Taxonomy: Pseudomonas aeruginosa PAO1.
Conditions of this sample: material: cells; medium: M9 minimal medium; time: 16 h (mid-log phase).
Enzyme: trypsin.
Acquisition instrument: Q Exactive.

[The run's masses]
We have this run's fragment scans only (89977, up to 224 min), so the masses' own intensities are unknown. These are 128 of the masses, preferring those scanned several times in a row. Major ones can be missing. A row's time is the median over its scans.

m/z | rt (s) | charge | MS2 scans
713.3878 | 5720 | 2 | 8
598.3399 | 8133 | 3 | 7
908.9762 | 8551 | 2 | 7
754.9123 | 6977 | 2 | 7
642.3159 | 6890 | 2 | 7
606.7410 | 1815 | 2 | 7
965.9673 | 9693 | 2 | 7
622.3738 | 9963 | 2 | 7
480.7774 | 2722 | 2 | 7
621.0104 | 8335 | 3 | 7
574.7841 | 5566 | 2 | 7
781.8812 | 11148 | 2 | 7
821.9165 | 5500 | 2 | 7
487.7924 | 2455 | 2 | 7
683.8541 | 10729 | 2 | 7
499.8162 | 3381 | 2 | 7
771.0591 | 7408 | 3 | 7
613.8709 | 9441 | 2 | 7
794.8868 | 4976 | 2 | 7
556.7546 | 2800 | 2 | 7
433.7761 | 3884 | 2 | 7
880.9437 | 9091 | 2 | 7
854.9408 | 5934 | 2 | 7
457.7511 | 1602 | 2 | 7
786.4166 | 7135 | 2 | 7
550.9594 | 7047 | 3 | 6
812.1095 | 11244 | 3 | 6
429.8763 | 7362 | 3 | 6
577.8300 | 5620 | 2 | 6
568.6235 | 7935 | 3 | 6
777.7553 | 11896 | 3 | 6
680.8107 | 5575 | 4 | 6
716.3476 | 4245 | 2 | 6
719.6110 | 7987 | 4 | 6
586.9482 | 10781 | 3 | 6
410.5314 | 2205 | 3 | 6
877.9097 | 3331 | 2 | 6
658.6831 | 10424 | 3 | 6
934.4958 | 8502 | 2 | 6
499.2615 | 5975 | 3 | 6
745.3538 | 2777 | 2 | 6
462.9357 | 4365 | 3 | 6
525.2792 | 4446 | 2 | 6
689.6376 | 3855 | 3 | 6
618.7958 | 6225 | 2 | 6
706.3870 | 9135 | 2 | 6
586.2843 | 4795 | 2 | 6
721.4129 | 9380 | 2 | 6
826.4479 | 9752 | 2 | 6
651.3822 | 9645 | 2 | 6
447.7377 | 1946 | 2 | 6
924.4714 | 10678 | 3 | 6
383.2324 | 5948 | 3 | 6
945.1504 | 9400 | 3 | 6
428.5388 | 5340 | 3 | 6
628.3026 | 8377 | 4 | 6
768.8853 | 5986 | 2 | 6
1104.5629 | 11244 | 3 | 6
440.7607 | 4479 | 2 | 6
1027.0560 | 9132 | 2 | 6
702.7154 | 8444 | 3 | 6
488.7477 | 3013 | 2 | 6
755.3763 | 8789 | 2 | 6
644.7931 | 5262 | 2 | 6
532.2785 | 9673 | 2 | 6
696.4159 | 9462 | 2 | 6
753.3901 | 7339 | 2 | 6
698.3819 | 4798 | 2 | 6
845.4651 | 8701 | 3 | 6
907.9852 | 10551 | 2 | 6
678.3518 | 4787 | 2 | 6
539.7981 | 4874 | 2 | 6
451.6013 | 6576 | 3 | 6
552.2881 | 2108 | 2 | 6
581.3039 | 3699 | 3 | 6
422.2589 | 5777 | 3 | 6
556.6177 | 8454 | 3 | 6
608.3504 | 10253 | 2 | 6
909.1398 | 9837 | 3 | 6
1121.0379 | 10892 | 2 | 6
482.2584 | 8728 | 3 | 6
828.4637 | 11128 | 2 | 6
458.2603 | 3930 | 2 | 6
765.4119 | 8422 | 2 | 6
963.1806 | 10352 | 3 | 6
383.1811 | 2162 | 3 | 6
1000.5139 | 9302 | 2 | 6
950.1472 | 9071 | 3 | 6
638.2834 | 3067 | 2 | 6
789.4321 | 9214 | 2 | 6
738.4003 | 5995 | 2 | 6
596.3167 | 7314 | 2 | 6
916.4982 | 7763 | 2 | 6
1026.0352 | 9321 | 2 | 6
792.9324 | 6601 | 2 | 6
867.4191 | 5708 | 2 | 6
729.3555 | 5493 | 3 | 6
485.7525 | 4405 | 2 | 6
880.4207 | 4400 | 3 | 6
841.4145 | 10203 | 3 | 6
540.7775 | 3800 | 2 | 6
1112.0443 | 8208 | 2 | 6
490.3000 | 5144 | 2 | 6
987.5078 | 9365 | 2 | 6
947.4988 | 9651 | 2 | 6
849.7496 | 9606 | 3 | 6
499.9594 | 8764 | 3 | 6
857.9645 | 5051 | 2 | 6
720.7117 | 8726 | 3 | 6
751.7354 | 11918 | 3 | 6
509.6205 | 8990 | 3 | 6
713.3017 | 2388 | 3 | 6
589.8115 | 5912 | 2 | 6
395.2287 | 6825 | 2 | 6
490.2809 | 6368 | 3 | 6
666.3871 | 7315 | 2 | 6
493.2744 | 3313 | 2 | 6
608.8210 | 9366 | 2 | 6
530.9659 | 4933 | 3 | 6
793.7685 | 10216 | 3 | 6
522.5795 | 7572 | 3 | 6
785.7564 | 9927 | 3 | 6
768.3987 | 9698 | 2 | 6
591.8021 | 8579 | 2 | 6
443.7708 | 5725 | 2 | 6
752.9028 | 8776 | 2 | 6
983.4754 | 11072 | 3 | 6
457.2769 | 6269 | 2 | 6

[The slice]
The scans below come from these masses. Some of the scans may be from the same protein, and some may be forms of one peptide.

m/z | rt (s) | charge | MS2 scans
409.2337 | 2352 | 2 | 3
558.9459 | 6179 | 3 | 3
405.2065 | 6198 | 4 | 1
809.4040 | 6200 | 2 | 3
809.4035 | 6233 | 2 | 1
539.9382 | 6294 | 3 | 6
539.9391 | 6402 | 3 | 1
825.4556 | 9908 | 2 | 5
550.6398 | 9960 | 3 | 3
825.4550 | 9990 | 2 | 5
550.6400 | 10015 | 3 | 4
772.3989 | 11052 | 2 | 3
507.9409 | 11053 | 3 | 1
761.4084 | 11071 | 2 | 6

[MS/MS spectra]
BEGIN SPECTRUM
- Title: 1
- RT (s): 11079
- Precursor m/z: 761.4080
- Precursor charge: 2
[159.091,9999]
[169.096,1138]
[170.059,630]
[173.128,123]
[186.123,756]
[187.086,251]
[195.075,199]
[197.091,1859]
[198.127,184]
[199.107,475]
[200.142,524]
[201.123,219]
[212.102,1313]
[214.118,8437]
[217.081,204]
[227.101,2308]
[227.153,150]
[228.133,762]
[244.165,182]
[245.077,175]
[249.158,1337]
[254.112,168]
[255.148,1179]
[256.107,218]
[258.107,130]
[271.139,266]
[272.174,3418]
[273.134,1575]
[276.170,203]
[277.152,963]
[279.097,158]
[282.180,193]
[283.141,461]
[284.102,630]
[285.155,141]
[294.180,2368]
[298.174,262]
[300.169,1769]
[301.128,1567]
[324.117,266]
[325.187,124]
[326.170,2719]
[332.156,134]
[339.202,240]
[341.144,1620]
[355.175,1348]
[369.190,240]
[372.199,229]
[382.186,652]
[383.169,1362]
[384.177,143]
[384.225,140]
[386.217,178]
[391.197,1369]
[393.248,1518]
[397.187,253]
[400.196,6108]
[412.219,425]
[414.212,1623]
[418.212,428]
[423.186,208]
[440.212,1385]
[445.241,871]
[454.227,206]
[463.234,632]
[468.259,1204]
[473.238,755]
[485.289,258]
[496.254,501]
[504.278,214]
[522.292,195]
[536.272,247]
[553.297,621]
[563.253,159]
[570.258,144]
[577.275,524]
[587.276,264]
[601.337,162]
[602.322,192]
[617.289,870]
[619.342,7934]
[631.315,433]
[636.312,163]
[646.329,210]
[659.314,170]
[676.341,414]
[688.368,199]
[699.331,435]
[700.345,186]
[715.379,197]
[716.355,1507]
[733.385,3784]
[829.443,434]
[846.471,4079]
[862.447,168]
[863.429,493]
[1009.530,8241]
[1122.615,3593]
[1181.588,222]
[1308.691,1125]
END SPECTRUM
Call: VNWLYINPEVFK, very strong, 99%
Assignments: 294.180 (y2); 393.248 (y3); 522.292 (y4); 619.342 (y5); 733.385 (y6); 846.471 (y7); 1009.530 (y8); 1122.615 (y9); 1308.691 (y10); 214.118 (b2); 400.196 (b3); 676.341 (b5); 276.170 (y2-H2O); 277.152 (y2-NH3); 504.278 (y4-H2O); 601.337 (y5-H2O); 602.322 (y5-NH3); 715.379 (y6-H2O); 716.355 (y6-NH3); 829.443 (y7-NH3); 553.297 (y9-NH3++); 197.091 (b2-NH3); 382.186 (b3-H2O); 383.169 (b3-NH3); 496.254 (b4-NH3); 659.314 (b5-NH3); 186.123 (a2); 372.199 (a3); 199.107 (int(PE-CO)); 212.102 (int(NP)); 227.101 (int(PE)); 228.133 (int(IN)); 272.174 (int(WL-CO)); 273.134 (int(NW-CO)); 300.169 (int(WL)); 301.128 (int(NW)); 325.187 (int(INP)); 326.170 (int(PEV)); 341.144 (int(NPE)); 391.197 (int(YIN)); 414.212 (int(NWL)); 440.212 (int(NPEV)); 454.227 (int(INPE)); 463.234 (int(WLY)); 473.238 (int(PEVF)); 577.275 (int(NWLY)); 159.091 (imm W)

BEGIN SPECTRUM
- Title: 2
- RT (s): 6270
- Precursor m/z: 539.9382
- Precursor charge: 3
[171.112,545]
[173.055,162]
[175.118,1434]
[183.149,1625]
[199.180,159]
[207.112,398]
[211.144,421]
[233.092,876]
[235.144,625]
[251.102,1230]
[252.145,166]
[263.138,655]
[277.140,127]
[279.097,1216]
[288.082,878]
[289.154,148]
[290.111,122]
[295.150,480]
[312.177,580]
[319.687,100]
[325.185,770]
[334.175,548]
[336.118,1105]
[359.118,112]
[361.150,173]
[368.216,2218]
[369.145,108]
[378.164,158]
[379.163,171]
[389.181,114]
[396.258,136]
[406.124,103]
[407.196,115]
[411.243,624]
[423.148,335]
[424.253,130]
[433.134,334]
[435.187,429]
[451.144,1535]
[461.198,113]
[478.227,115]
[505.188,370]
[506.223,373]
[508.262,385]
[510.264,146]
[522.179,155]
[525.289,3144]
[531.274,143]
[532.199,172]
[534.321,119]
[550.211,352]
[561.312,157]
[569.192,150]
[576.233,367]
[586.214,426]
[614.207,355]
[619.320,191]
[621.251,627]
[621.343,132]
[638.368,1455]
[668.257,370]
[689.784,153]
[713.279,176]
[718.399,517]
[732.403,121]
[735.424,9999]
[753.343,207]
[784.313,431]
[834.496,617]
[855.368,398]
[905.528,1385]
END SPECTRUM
Call: YDGDYVAVPINVHR, very strong, 99%
Assignments: 175.118 (y1); 312.177 (y2); 411.243 (y3); 525.289 (y4); 638.368 (y5); 319.687 (y5++); 735.424 (y6); 368.216 (y6++); 834.496 (y7); 905.528 (y8); 279.097 (b2); 336.118 (b3); 451.144 (b4); 614.207 (b5); 713.279 (b6); 784.313 (b7); 295.150 (y2-NH3); 508.262 (y4-NH3); 621.343 (y5-NH3); 718.399 (y6-NH3); 433.134 (b4-H2O); 251.102 (a2); 423.148 (a4); 586.214 (a5); 171.112 (int(VA)); 173.055 (int(DG)); 183.149 (int(PI-CO)); 211.144 (int(PI)); 235.144 (int(YV-CO)); 263.138 (int(YV)); 288.082 (int(DGD)); 325.185 (int(PIN)); 334.175 (int(YVA)); 378.164 (int(DYV)); 424.253 (int(VPIN)); 435.187 (int(GDYV)); 561.312 (int(PINVH))

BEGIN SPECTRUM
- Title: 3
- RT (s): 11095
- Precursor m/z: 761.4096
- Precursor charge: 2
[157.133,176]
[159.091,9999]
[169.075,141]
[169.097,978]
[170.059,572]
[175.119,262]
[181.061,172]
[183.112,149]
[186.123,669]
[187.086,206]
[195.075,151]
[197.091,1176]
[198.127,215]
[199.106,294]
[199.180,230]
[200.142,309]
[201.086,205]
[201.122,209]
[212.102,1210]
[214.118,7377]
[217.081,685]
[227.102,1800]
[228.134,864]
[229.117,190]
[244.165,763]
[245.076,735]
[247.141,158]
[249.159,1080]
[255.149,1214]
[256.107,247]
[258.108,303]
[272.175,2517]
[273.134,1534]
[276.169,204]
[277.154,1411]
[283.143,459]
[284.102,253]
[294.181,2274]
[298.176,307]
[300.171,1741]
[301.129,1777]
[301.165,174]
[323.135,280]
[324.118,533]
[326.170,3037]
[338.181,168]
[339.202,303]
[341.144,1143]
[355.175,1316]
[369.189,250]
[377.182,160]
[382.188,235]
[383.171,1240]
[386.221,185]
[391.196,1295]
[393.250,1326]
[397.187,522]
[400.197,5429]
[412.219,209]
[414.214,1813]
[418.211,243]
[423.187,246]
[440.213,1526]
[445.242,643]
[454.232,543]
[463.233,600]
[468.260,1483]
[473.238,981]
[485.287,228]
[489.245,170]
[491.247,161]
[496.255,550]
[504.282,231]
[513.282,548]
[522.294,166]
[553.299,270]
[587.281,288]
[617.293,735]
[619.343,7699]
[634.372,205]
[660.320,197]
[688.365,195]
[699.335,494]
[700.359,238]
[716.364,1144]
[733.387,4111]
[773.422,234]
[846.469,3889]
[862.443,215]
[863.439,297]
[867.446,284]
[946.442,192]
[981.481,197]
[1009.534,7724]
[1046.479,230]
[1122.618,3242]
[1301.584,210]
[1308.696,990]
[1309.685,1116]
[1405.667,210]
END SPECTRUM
Same precursor as scan 1 and at about the same time. Shared peaks include scan 1's y3, y4, y5, y6, y7, y8, y9 and y10.
Call: VNWLYINPEVFK, very strong, 99%
Assignments: 294.181 (y2); 393.250 (y3); 522.294 (y4); 619.343 (y5); 733.387 (y6); 846.469 (y7); 1009.534 (y8); 1122.618 (y9); 1308.696 (y10); 214.118 (b2); 400.197 (b3); 513.282 (b4); 276.169 (y2-H2O); 277.154 (y2-NH3); 504.282 (y4-H2O); 716.364 (y6-NH3); 553.299 (y9-NH3++); 197.091 (b2-NH3); 382.188 (b3-H2O); 383.171 (b3-NH3); 496.255 (b4-NH3); 186.123 (a2); 485.287 (a4); 199.106 (int(PE-CO)); 201.122 (int(EV-CO)); 212.102 (int(NP)); 227.102 (int(PE)); 228.134 (int(IN)); 229.117 (int(EV)); 272.175 (int(WL-CO)); 273.134 (int(NW-CO)); 300.171 (int(WL)); 301.129 (int(NW)); 323.135 (int(NPE-H2O)); 326.170 (int(PEV)); 341.144 (int(NPE)); 391.196 (int(YIN)); 414.214 (int(NWL)); 440.213 (int(NPEV)); 454.232 (int(INPE)); 463.233 (int(WLY)); 473.238 (int(PEVF)); 159.091 (imm W)

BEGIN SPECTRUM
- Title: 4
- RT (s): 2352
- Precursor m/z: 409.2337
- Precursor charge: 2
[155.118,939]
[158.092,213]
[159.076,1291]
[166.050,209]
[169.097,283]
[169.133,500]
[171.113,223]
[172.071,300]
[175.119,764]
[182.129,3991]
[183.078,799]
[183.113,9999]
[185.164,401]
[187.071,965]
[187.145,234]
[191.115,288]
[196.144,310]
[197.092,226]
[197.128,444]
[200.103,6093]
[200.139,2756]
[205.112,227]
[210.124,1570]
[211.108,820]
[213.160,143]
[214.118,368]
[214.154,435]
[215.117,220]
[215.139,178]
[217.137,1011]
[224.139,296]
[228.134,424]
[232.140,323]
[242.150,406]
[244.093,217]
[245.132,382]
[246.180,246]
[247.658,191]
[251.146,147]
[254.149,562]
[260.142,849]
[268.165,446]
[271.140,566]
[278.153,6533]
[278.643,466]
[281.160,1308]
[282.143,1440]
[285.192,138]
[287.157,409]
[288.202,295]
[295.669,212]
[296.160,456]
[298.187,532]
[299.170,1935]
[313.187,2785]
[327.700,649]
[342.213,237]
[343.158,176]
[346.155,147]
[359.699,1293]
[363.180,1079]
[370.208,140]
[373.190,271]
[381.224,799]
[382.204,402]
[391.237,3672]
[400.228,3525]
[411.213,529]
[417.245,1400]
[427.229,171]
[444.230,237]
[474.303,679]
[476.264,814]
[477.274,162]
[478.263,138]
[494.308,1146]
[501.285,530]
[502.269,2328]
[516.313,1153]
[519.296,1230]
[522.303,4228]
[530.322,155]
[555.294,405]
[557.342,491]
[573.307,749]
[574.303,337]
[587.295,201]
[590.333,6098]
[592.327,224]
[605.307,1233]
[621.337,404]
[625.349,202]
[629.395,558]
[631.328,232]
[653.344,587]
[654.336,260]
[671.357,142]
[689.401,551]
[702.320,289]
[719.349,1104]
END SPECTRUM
Call: QVAQIMK, very strong, 99%
Assignments: 278.153 (y2); 391.237 (y3); 519.296 (y4); 590.333 (y5); 295.669 (y5++); 689.401 (y6); 228.134 (b2); 299.170 (b3); 427.229 (b4); 671.357 (b6); 260.142 (y2-H2O); 501.285 (y4-H2O); 502.269 (y4-NH3); 573.307 (y5-NH3); 287.157 (y5-NH3++); 210.124 (b2-H2O); 211.108 (b2-NH3); 281.160 (b3-H2O); 282.143 (b3-NH3); 522.303 (b5-H2O); 653.344 (b6-H2O); 200.139 (a2); 400.228 (p-H2O++); 171.113 (int(VA)); 200.103 (int(AQ)); 214.154 (int(QI-CO)); 217.137 (int(IM-CO)); 242.150 (int(QI)); 245.132 (int(IM)); 313.187 (int(AQI)); 373.190 (int(QIM)); 444.230 (int(AQIM))

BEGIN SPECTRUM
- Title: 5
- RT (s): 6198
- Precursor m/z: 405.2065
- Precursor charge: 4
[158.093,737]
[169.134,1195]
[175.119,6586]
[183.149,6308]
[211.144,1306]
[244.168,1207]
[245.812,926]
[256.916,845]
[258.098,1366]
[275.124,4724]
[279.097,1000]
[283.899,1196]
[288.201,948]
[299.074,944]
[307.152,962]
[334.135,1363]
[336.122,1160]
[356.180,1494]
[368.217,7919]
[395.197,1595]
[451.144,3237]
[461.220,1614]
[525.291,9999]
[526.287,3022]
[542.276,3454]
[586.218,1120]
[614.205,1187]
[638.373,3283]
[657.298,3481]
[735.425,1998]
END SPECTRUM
The same neutral mass as scan 2, at another charge. Recurring here: scan 2's b3, b4, b5, y1, y4, y5, y6 and y6++.
Call: YDGDYVAVPINVHR, very strong, 99%
Assignments: 175.119 (y1); 525.291 (y4); 638.373 (y5); 735.425 (y6); 368.217 (y6++); 245.812 (y6+++); 279.097 (b2); 336.122 (b3); 451.144 (b4); 614.205 (b5); 158.093 (y1-NH3); 586.218 (a5); 183.149 (int(PI-CO)); 211.144 (int(PI))

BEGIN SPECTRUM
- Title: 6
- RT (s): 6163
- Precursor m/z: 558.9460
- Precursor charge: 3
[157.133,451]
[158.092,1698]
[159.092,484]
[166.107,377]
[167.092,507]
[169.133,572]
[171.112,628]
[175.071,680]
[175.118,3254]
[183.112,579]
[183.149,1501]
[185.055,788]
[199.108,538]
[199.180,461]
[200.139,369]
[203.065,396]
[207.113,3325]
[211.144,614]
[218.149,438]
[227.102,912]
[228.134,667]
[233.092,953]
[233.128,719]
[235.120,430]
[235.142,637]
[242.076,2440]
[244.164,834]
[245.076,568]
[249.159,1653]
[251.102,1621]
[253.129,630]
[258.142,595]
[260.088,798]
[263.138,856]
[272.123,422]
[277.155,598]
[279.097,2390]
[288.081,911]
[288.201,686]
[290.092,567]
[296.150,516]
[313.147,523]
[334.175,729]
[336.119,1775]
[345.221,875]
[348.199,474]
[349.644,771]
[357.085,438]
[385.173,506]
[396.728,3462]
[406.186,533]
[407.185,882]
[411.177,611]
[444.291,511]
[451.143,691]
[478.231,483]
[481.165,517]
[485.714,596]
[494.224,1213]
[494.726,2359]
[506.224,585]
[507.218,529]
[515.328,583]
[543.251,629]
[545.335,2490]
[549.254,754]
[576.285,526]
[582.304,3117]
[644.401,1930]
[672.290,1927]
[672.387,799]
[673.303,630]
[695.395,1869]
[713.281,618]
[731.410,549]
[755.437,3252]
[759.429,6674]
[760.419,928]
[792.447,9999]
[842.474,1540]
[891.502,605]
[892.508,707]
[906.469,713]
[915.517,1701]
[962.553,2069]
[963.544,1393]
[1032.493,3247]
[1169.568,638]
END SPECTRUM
Relative to scan 5, this peptide measures about 57.02 Da heavier. Recurring here: that scan's b2, b3, b4 and y1. Shifted by that mass, divided by the ion's charge: that scan's y4 to 582.304, y5 to 695.395, y6 to 792.447, y6++ to 396.728.
Call: YDGDYVAVPINVH[Carbamidomethyl]R, moderate, 70%
Assignments: 175.118 (y1); 582.304 (y4); 695.395 (y5); 348.199 (y5++); 792.447 (y6); 396.728 (y6++); 891.502 (y7); 962.553 (y8); 279.097 (b2); 336.119 (b3); 451.143 (b4); 713.281 (b6); 158.092 (y1-NH3); 251.102 (a2); 288.081 (int(DGD)); 334.175 (int(YVA))

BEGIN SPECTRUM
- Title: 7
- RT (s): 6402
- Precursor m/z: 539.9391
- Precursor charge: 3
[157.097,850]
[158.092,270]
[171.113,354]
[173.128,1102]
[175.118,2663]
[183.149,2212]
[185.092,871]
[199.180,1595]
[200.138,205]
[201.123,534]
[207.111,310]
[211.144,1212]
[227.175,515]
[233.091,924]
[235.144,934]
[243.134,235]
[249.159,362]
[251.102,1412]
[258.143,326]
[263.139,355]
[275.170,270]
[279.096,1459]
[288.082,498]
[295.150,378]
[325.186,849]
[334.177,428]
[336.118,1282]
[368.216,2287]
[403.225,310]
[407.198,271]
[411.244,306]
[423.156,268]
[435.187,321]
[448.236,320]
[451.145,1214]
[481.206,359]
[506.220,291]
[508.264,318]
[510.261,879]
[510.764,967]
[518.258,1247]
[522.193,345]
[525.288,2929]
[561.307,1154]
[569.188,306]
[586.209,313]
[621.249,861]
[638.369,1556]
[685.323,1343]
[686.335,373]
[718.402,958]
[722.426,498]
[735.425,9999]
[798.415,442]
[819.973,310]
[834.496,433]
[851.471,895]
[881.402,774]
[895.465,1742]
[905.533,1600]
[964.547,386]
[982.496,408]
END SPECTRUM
Same neutral mass as scan 5, in a different charge state, but 3 min later. Recurring here: scan 5's b2, b3, b4, y1, y4, y5, y6 and y6++.
Call: YDGDYVAVPINVHR, very strong, 99%
Assignments: 175.118 (y1); 411.244 (y3); 525.288 (y4); 638.369 (y5); 735.425 (y6); 368.216 (y6++); 834.496 (y7); 905.533 (y8); 279.096 (b2); 336.118 (b3); 451.145 (b4); 158.092 (y1-NH3); 295.150 (y2-NH3); 508.264 (y4-NH3); 718.402 (y6-NH3); 251.102 (a2); 171.113 (int(VA)); 183.149 (int(PI-CO)); 211.144 (int(PI)); 235.144 (int(YV-CO)); 263.139 (int(YV)); 288.082 (int(DGD)); 325.186 (int(PIN)); 334.177 (int(YVA)); 435.187 (int(GDYV))

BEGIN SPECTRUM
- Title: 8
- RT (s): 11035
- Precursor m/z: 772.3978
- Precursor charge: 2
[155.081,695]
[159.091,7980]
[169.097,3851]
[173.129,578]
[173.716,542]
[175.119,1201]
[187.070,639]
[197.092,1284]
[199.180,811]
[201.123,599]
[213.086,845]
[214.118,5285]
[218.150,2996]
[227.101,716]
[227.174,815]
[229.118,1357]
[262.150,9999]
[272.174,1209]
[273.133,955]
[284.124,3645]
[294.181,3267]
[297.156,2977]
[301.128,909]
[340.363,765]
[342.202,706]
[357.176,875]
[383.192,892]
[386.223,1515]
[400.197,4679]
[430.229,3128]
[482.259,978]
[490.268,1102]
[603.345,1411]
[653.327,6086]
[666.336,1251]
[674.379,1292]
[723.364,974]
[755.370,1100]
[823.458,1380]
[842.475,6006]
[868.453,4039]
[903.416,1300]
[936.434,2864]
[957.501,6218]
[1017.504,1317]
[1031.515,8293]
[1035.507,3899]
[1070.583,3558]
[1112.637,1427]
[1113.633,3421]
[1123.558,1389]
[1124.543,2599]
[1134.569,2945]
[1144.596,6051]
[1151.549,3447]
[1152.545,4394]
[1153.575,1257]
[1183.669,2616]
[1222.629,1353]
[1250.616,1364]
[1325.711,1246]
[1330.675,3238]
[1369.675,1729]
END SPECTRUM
Compared with scan 3, the neutral mass is about 21.98 Da heavier. The peaks in common include that scan's b2, b3 and y2. Shifted by that mass: that scan's y6 to 755.370, y7 to 868.453, y8 to 1031.515, y9 to 1144.596, y10 to 1330.675.
Call: VNWLYINPEVFK plus a sodium ion in place of a proton (+21.982 Da), site not determined, strong, 90%
Assignments: 294.181 (y2); 755.370 (y6); 868.453 (y7); 1031.515 (y8); 1144.596 (y9); 1330.675 (y10); 214.118 (b2); 400.197 (b3); 1151.549 (b9); 1250.616 (b10); 197.092 (b2-NH3); 1123.558 (a9); 1222.629 (a10); 159.091 (imm W); 1152.545 (b9 isotope)

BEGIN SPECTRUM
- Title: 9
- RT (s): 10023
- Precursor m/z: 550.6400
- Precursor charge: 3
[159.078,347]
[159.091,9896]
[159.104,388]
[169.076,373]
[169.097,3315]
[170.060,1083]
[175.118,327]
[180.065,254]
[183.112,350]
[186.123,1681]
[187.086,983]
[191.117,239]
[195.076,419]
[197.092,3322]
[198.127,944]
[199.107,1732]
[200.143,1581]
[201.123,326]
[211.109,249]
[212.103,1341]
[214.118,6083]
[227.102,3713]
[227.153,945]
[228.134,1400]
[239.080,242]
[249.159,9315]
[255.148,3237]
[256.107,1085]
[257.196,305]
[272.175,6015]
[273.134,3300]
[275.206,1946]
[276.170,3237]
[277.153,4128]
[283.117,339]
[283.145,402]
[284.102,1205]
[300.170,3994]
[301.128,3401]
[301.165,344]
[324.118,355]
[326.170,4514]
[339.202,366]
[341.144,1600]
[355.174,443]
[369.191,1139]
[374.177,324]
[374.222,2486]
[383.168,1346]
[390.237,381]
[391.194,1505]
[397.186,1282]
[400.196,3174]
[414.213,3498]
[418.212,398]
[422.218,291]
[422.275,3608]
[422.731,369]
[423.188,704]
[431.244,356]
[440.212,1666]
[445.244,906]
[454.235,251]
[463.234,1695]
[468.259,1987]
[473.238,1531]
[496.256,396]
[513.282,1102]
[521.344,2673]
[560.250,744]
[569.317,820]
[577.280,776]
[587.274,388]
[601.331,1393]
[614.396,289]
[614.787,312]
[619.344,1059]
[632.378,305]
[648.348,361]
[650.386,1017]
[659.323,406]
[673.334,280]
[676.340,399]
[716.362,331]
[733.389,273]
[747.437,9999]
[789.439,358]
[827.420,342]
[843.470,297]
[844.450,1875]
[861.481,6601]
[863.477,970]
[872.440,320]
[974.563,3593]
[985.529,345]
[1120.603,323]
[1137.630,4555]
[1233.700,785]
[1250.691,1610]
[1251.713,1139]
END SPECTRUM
Against scan 3, this peptide measures about 128.09 Da heavier. Recurring here: that scan's b2, b3 and b4. Shifted by that mass: that scan's y2 to 422.275 (y3 here), y3 to 521.344 (y4 here), y4 to 650.386 (y5 here), y5 to 747.437 (y6 here), y6 to 861.481 (y7 here).
Call: VNWLYINPEVFKK, very strong, 99%
Assignments: 275.206 (y2); 422.275 (y3); 521.344 (y4); 650.386 (y5); 747.437 (y6); 374.222 (y6++); 861.481 (y7); 431.244 (y7++); 974.563 (y8); 1137.630 (y9); 569.317 (y9++); 214.118 (b2); 400.196 (b3); 513.282 (b4); 676.340 (b5); 257.196 (y2-H2O); 632.378 (y5-H2O); 843.470 (y7-H2O); 844.450 (y7-NH3); 422.731 (y7-NH3++); 1120.603 (y9-NH3); 197.092 (b2-NH3); 383.168 (b3-NH3); 496.256 (b4-NH3); 659.323 (b5-NH3); 186.123 (a2); 648.348 (a5); 199.107 (int(PE-CO)); 212.103 (int(NP)); 227.102 (int(PE)); 228.134 (int(IN)); 249.159 (int(LY-CO)); 272.175 (int(WL-CO)); 273.134 (int(NW-CO)); 276.170 (int(FK)); 277.153 (int(LY)); 300.170 (int(WL)); 301.128 (int(NW)); 326.170 (int(PEV)); 341.144 (int(NPE)); 390.237 (int(LYI)); 391.194 (int(YIN)); 414.213 (int(NWL)); 440.212 (int(NPEV)); 463.234 (int(WLY)); 473.238 (int(PEVF)); 601.331 (int(PEVFK)); 159.091 (imm W)

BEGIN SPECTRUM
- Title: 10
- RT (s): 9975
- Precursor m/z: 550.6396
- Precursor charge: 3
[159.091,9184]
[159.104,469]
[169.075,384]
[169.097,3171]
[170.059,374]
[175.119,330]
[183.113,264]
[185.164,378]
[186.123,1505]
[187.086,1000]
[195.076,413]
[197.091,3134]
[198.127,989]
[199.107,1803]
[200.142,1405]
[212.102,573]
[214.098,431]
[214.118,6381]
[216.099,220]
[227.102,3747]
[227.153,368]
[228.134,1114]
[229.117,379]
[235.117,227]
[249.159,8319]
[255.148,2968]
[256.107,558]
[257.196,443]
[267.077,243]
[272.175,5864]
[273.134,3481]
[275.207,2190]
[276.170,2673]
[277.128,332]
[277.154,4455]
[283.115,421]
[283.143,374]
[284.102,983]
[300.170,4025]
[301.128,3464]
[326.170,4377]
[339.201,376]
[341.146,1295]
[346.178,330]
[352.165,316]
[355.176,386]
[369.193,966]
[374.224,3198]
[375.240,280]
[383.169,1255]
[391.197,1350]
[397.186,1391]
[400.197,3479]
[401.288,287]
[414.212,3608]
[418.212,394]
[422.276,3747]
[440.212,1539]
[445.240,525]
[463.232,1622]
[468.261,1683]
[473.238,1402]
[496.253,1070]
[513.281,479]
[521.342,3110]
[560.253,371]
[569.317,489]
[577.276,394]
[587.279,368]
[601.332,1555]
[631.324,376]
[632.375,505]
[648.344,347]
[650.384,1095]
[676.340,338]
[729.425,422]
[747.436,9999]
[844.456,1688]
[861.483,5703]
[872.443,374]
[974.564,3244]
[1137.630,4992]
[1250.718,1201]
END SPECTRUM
Same precursor as scan 9. Shared peaks include scan 9's y4, y5, y6, y6++, y7, y8, y9 and y9++.
Call: VNWLYINPEVFKK, very strong, 99%
Assignments: 275.207 (y2); 422.276 (y3); 521.342 (y4); 650.384 (y5); 747.436 (y6); 374.224 (y6++); 861.483 (y7); 974.564 (y8); 1137.630 (y9); 569.317 (y9++); 1250.718 (y10); 214.118 (b2); 400.197 (b3); 513.281 (b4); 676.340 (b5); 257.196 (y2-H2O); 632.375 (y5-H2O); 729.425 (y6-H2O); 844.456 (y7-NH3); 197.091 (b2-NH3); 383.169 (b3-NH3); 496.253 (b4-NH3); 186.123 (a2); 199.107 (int(PE-CO)); 212.102 (int(NP)); 227.102 (int(PE)); 228.134 (int(IN)); 229.117 (int(EV)); 249.159 (int(LY-CO)); 272.175 (int(WL-CO)); 273.134 (int(NW-CO)); 276.170 (int(FK)); 277.154 (int(LY)); 300.170 (int(WL)); 301.128 (int(NW)); 326.170 (int(PEV)); 341.146 (int(NPE)); 375.240 (int(VFK)); 391.197 (int(YIN)); 414.212 (int(NWL)); 440.212 (int(NPEV)); 463.232 (int(WLY)); 473.238 (int(PEVF)); 577.276 (int(NWLY)); 601.332 (int(PEVFK)); 159.091 (imm W)

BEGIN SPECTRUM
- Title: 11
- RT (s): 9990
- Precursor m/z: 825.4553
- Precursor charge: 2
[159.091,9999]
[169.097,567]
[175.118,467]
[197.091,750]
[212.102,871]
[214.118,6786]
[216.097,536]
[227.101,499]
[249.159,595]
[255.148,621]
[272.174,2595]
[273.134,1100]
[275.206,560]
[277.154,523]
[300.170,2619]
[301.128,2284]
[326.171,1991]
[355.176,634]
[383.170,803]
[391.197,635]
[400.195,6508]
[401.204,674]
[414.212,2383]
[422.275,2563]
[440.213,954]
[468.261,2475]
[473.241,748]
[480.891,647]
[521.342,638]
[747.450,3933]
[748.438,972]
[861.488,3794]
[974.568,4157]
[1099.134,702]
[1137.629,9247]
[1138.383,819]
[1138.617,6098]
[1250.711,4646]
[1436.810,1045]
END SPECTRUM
Same neutral mass as scan 10, at another charge and at about the same time. Shared peaks include that scan's y2, y3, y4, y6, y7, y8, y9 and y10.
Call: VNWLYINPEVFKK, very strong, 99%
Assignments: 275.206 (y2); 422.275 (y3); 521.342 (y4); 747.450 (y6); 861.488 (y7); 974.568 (y8); 1137.629 (y9); 1250.711 (y10); 1436.810 (y11); 214.118 (b2); 400.195 (b3); 197.091 (b2-NH3); 383.170 (b3-NH3); 212.102 (int(NP)); 227.101 (int(PE)); 249.159 (int(LY-CO)); 272.174 (int(WL-CO)); 273.134 (int(NW-CO)); 277.154 (int(LY)); 300.170 (int(WL)); 301.128 (int(NW)); 326.171 (int(PEV)); 391.197 (int(YIN)); 414.212 (int(NWL)); 440.213 (int(NPEV)); 473.241 (int(PEVF)); 159.091 (imm W)

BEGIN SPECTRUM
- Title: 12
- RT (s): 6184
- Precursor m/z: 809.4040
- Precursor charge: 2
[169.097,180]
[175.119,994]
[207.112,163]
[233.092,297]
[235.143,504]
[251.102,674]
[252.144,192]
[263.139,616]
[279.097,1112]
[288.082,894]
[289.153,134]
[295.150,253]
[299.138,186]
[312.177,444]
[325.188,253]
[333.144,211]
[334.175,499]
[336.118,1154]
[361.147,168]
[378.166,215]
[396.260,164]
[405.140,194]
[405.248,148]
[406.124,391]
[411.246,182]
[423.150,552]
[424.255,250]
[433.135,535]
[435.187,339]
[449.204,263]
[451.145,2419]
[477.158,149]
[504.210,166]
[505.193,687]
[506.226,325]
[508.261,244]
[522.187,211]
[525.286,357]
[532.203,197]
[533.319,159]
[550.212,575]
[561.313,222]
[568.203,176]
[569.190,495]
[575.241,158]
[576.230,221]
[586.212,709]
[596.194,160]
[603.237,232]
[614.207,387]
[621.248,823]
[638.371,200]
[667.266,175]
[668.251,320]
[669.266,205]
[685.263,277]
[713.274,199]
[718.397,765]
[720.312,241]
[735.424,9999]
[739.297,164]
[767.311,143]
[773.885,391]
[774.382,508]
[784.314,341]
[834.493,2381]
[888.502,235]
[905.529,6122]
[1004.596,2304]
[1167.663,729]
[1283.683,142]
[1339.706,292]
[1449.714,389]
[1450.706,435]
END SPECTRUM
The same neutral mass as scan 2, in a different charge state. Shared peaks include scan 2's y1, y2, y3, y4, y5, y6, y7 and y8.
Call: YDGDYVAVPINVHR, very strong, 99%
Assignments: 175.119 (y1); 312.177 (y2); 411.246 (y3); 525.286 (y4); 638.371 (y5); 735.424 (y6); 834.493 (y7); 905.529 (y8); 1004.596 (y9); 1167.663 (y10); 1339.706 (y12); 279.097 (b2); 336.118 (b3); 451.145 (b4); 614.207 (b5); 713.274 (b6); 784.314 (b7); 295.150 (y2-NH3); 508.261 (y4-NH3); 718.397 (y6-NH3); 888.502 (y8-NH3); 433.135 (b4-H2O); 596.194 (b5-H2O); 251.102 (a2); 423.150 (a4); 586.212 (a5); 235.143 (int(YV-CO)); 263.139 (int(YV)); 288.082 (int(DGD)); 325.188 (int(PIN)); 334.175 (int(YVA)); 378.166 (int(DYV)); 424.255 (int(VPIN)); 435.187 (int(GDYV)); 449.204 (int(DYVA)); 561.313 (int(PINVH))

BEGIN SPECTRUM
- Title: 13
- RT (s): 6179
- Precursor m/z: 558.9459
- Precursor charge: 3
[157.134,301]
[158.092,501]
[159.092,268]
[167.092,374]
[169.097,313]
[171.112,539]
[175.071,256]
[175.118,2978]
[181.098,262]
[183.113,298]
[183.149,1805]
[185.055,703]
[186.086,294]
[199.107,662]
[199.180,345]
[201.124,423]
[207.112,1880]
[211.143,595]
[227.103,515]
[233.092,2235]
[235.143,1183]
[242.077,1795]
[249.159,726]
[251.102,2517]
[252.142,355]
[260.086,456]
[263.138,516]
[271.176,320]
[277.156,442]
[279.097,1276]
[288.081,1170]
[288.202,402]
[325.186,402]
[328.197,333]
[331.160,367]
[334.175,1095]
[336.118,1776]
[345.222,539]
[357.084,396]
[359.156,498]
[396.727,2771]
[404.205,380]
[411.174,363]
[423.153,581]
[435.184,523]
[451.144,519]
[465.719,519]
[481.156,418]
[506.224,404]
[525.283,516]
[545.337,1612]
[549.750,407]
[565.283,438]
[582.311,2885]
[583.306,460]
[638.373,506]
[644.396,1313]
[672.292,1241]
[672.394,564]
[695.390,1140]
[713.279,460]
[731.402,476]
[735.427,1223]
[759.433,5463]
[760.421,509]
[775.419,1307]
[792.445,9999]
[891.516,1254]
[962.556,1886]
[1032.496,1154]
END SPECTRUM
Relative to scan 5, the neutral mass is about 57.02 Da heavier. The peaks in common include that scan's b2, b3, b4 and y1. Shifted by that mass, divided by the ion's charge: scan 5's y4 to 582.311, y5 to 695.390, y6 to 792.445, y6++ to 396.727.
Call: YDGDYVAVPINVH[Carbamidomethyl]R, moderate, 70%
Assignments: 175.118 (y1); 582.311 (y4); 695.390 (y5); 792.445 (y6); 396.727 (y6++); 891.516 (y7); 962.556 (y8); 279.097 (b2); 336.118 (b3); 451.144 (b4); 713.279 (b6); 158.092 (y1-NH3); 565.283 (y4-NH3); 775.419 (y6-NH3); 251.102 (a2); 423.153 (a4); 171.112 (int(VA)); 183.149 (int(PI-CO)); 211.143 (int(PI)); 235.143 (int(YV-CO)); 263.138 (int(YV)); 288.081 (int(DGD)); 325.186 (int(PIN)); 334.175 (int(YVA)); 435.184 (int(GDYV))

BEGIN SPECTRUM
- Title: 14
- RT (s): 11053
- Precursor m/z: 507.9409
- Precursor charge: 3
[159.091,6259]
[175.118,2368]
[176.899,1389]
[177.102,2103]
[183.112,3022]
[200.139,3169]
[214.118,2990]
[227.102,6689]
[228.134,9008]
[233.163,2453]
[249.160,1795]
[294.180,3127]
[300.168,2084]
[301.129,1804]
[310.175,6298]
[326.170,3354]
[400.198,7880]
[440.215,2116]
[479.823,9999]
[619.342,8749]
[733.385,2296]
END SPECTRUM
The same neutral mass as scan 1, at another charge and at about the same time. Recurring here: that scan's b2, b3, y2, y5 and y6.
Call: VNWLYINPEVFK, strong, 90%
Assignments: 294.180 (y2); 619.342 (y5); 310.175 (y5++); 733.385 (y6); 214.118 (b2); 400.198 (b3); 200.139 (int(IN-CO)); 227.102 (int(PE)); 228.134 (int(IN)); 300.168 (int(WL)); 301.129 (int(NW)); 326.170 (int(PEV)); 440.215 (int(NPEV)); 159.091 (imm W)

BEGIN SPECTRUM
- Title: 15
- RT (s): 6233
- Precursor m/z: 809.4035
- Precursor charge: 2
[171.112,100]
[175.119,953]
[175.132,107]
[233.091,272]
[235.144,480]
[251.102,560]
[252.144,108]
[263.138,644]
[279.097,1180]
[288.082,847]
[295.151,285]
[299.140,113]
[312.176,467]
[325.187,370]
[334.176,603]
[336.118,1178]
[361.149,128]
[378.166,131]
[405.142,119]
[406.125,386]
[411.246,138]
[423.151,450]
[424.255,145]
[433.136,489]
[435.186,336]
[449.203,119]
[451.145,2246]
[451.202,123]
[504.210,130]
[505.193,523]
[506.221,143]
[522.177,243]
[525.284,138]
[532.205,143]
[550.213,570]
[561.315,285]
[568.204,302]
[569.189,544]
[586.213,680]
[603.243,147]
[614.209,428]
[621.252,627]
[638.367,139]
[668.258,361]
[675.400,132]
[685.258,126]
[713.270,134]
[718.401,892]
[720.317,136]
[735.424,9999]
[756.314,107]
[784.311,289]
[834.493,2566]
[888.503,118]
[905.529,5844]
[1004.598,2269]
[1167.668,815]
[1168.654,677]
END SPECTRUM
Same neutral mass as scan 2, at another charge. Shared peaks include that scan's y1, y2, y3, y4, y5, y6, y7 and y8.
Call: YDGDYVAVPINVHR, very strong, 99%
Assignments: 175.119 (y1); 312.176 (y2); 411.246 (y3); 525.284 (y4); 638.367 (y5); 735.424 (y6); 834.493 (y7); 905.529 (y8); 1004.598 (y9); 1167.668 (y10); 279.097 (b2); 336.118 (b3); 451.145 (b4); 614.209 (b5); 713.270 (b6); 784.311 (b7); 295.151 (y2-NH3); 718.401 (y6-NH3); 888.503 (y8-NH3); 433.136 (b4-H2O); 251.102 (a2); 423.151 (a4); 586.213 (a5); 756.314 (a7); 171.112 (int(VA)); 235.144 (int(YV-CO)); 263.138 (int(YV)); 288.082 (int(DGD)); 325.187 (int(PIN)); 334.176 (int(YVA)); 378.166 (int(DYV)); 424.255 (int(VPIN)); 435.186 (int(GDYV)); 449.203 (int(DYVA)); 561.315 (int(PINVH))

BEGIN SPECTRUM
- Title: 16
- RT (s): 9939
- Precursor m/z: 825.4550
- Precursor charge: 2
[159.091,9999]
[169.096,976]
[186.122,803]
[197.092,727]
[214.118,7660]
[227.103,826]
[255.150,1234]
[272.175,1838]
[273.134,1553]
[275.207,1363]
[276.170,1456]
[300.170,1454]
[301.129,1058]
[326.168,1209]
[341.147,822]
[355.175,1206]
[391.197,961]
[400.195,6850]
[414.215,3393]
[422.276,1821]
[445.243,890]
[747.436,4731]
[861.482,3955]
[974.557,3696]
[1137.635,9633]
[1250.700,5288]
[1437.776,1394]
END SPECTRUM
Same precursor as scan 11. The peaks in common include scan 11's b3, y2, y3, y6, y7, y8, y9 and y10.
Call: VNWLYINPEVFKK, very strong, 99%
Assignments: 275.207 (y2); 422.276 (y3); 747.436 (y6); 861.482 (y7); 974.557 (y8); 1137.635 (y9); 1250.700 (y10); 214.118 (b2); 400.195 (b3); 197.092 (b2-NH3); 186.122 (a2); 227.103 (int(PE)); 272.175 (int(WL-CO)); 273.134 (int(NW-CO)); 276.170 (int(FK)); 300.170 (int(WL)); 301.129 (int(NW)); 326.168 (int(PEV)); 341.147 (int(NPE)); 391.197 (int(YIN)); 414.215 (int(NWL)); 159.091 (imm W)

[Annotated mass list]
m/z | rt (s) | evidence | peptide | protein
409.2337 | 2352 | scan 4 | QVAQIMK | Probable sugar-binding periplasmic protein (Q9HZ48)
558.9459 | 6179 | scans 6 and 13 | YDGDYVAVPINVH[Carbamidomethyl]R (uncertain) | Probable sugar-binding periplasmic protein (Q9HZ48), if the peptide is right
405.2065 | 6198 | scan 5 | YDGDYVAVPINVHR | Probable sugar-binding periplasmic protein (Q9HZ48)
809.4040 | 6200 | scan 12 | YDGDYVAVPINVHR | Probable sugar-binding periplasmic protein (Q9HZ48)
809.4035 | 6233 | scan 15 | YDGDYVAVPINVHR | Probable sugar-binding periplasmic protein (Q9HZ48)
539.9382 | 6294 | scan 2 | YDGDYVAVPINVHR | Probable sugar-binding periplasmic protein (Q9HZ48)
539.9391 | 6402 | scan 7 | YDGDYVAVPINVHR | Probable sugar-binding periplasmic protein (Q9HZ48)
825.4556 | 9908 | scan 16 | VNWLYINPEVFKK | Probable sugar-binding periplasmic protein (Q9HZ48)
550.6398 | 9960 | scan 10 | VNWLYINPEVFKK | Probable sugar-binding periplasmic protein (Q9HZ48)
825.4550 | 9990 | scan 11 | VNWLYINPEVFKK | Probable sugar-binding periplasmic protein (Q9HZ48)
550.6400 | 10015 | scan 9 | VNWLYINPEVFKK | Probable sugar-binding periplasmic protein (Q9HZ48)
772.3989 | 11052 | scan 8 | VNWLYINPEVFK plus a sodium ion in place of a proton (+21.982 Da), site not determined | Probable sugar-binding periplasmic protein (Q9HZ48)
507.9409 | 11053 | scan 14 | VNWLYINPEVFK | Probable sugar-binding periplasmic protein (Q9HZ48)
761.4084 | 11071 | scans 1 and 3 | VNWLYINPEVFK | Probable sugar-binding periplasmic protein (Q9HZ48)

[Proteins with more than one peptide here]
- Scans 1, 2, 3, 4, 5, 7, 8, 9, 10, 11, 12, 14, 15 and 16: 4 peptides of Probable sugar-binding periplasmic protein (PA3190, Q9HZ48). These scans cover residues 122-155 of its 420 residues. Scans 6 and 13 may belong here too.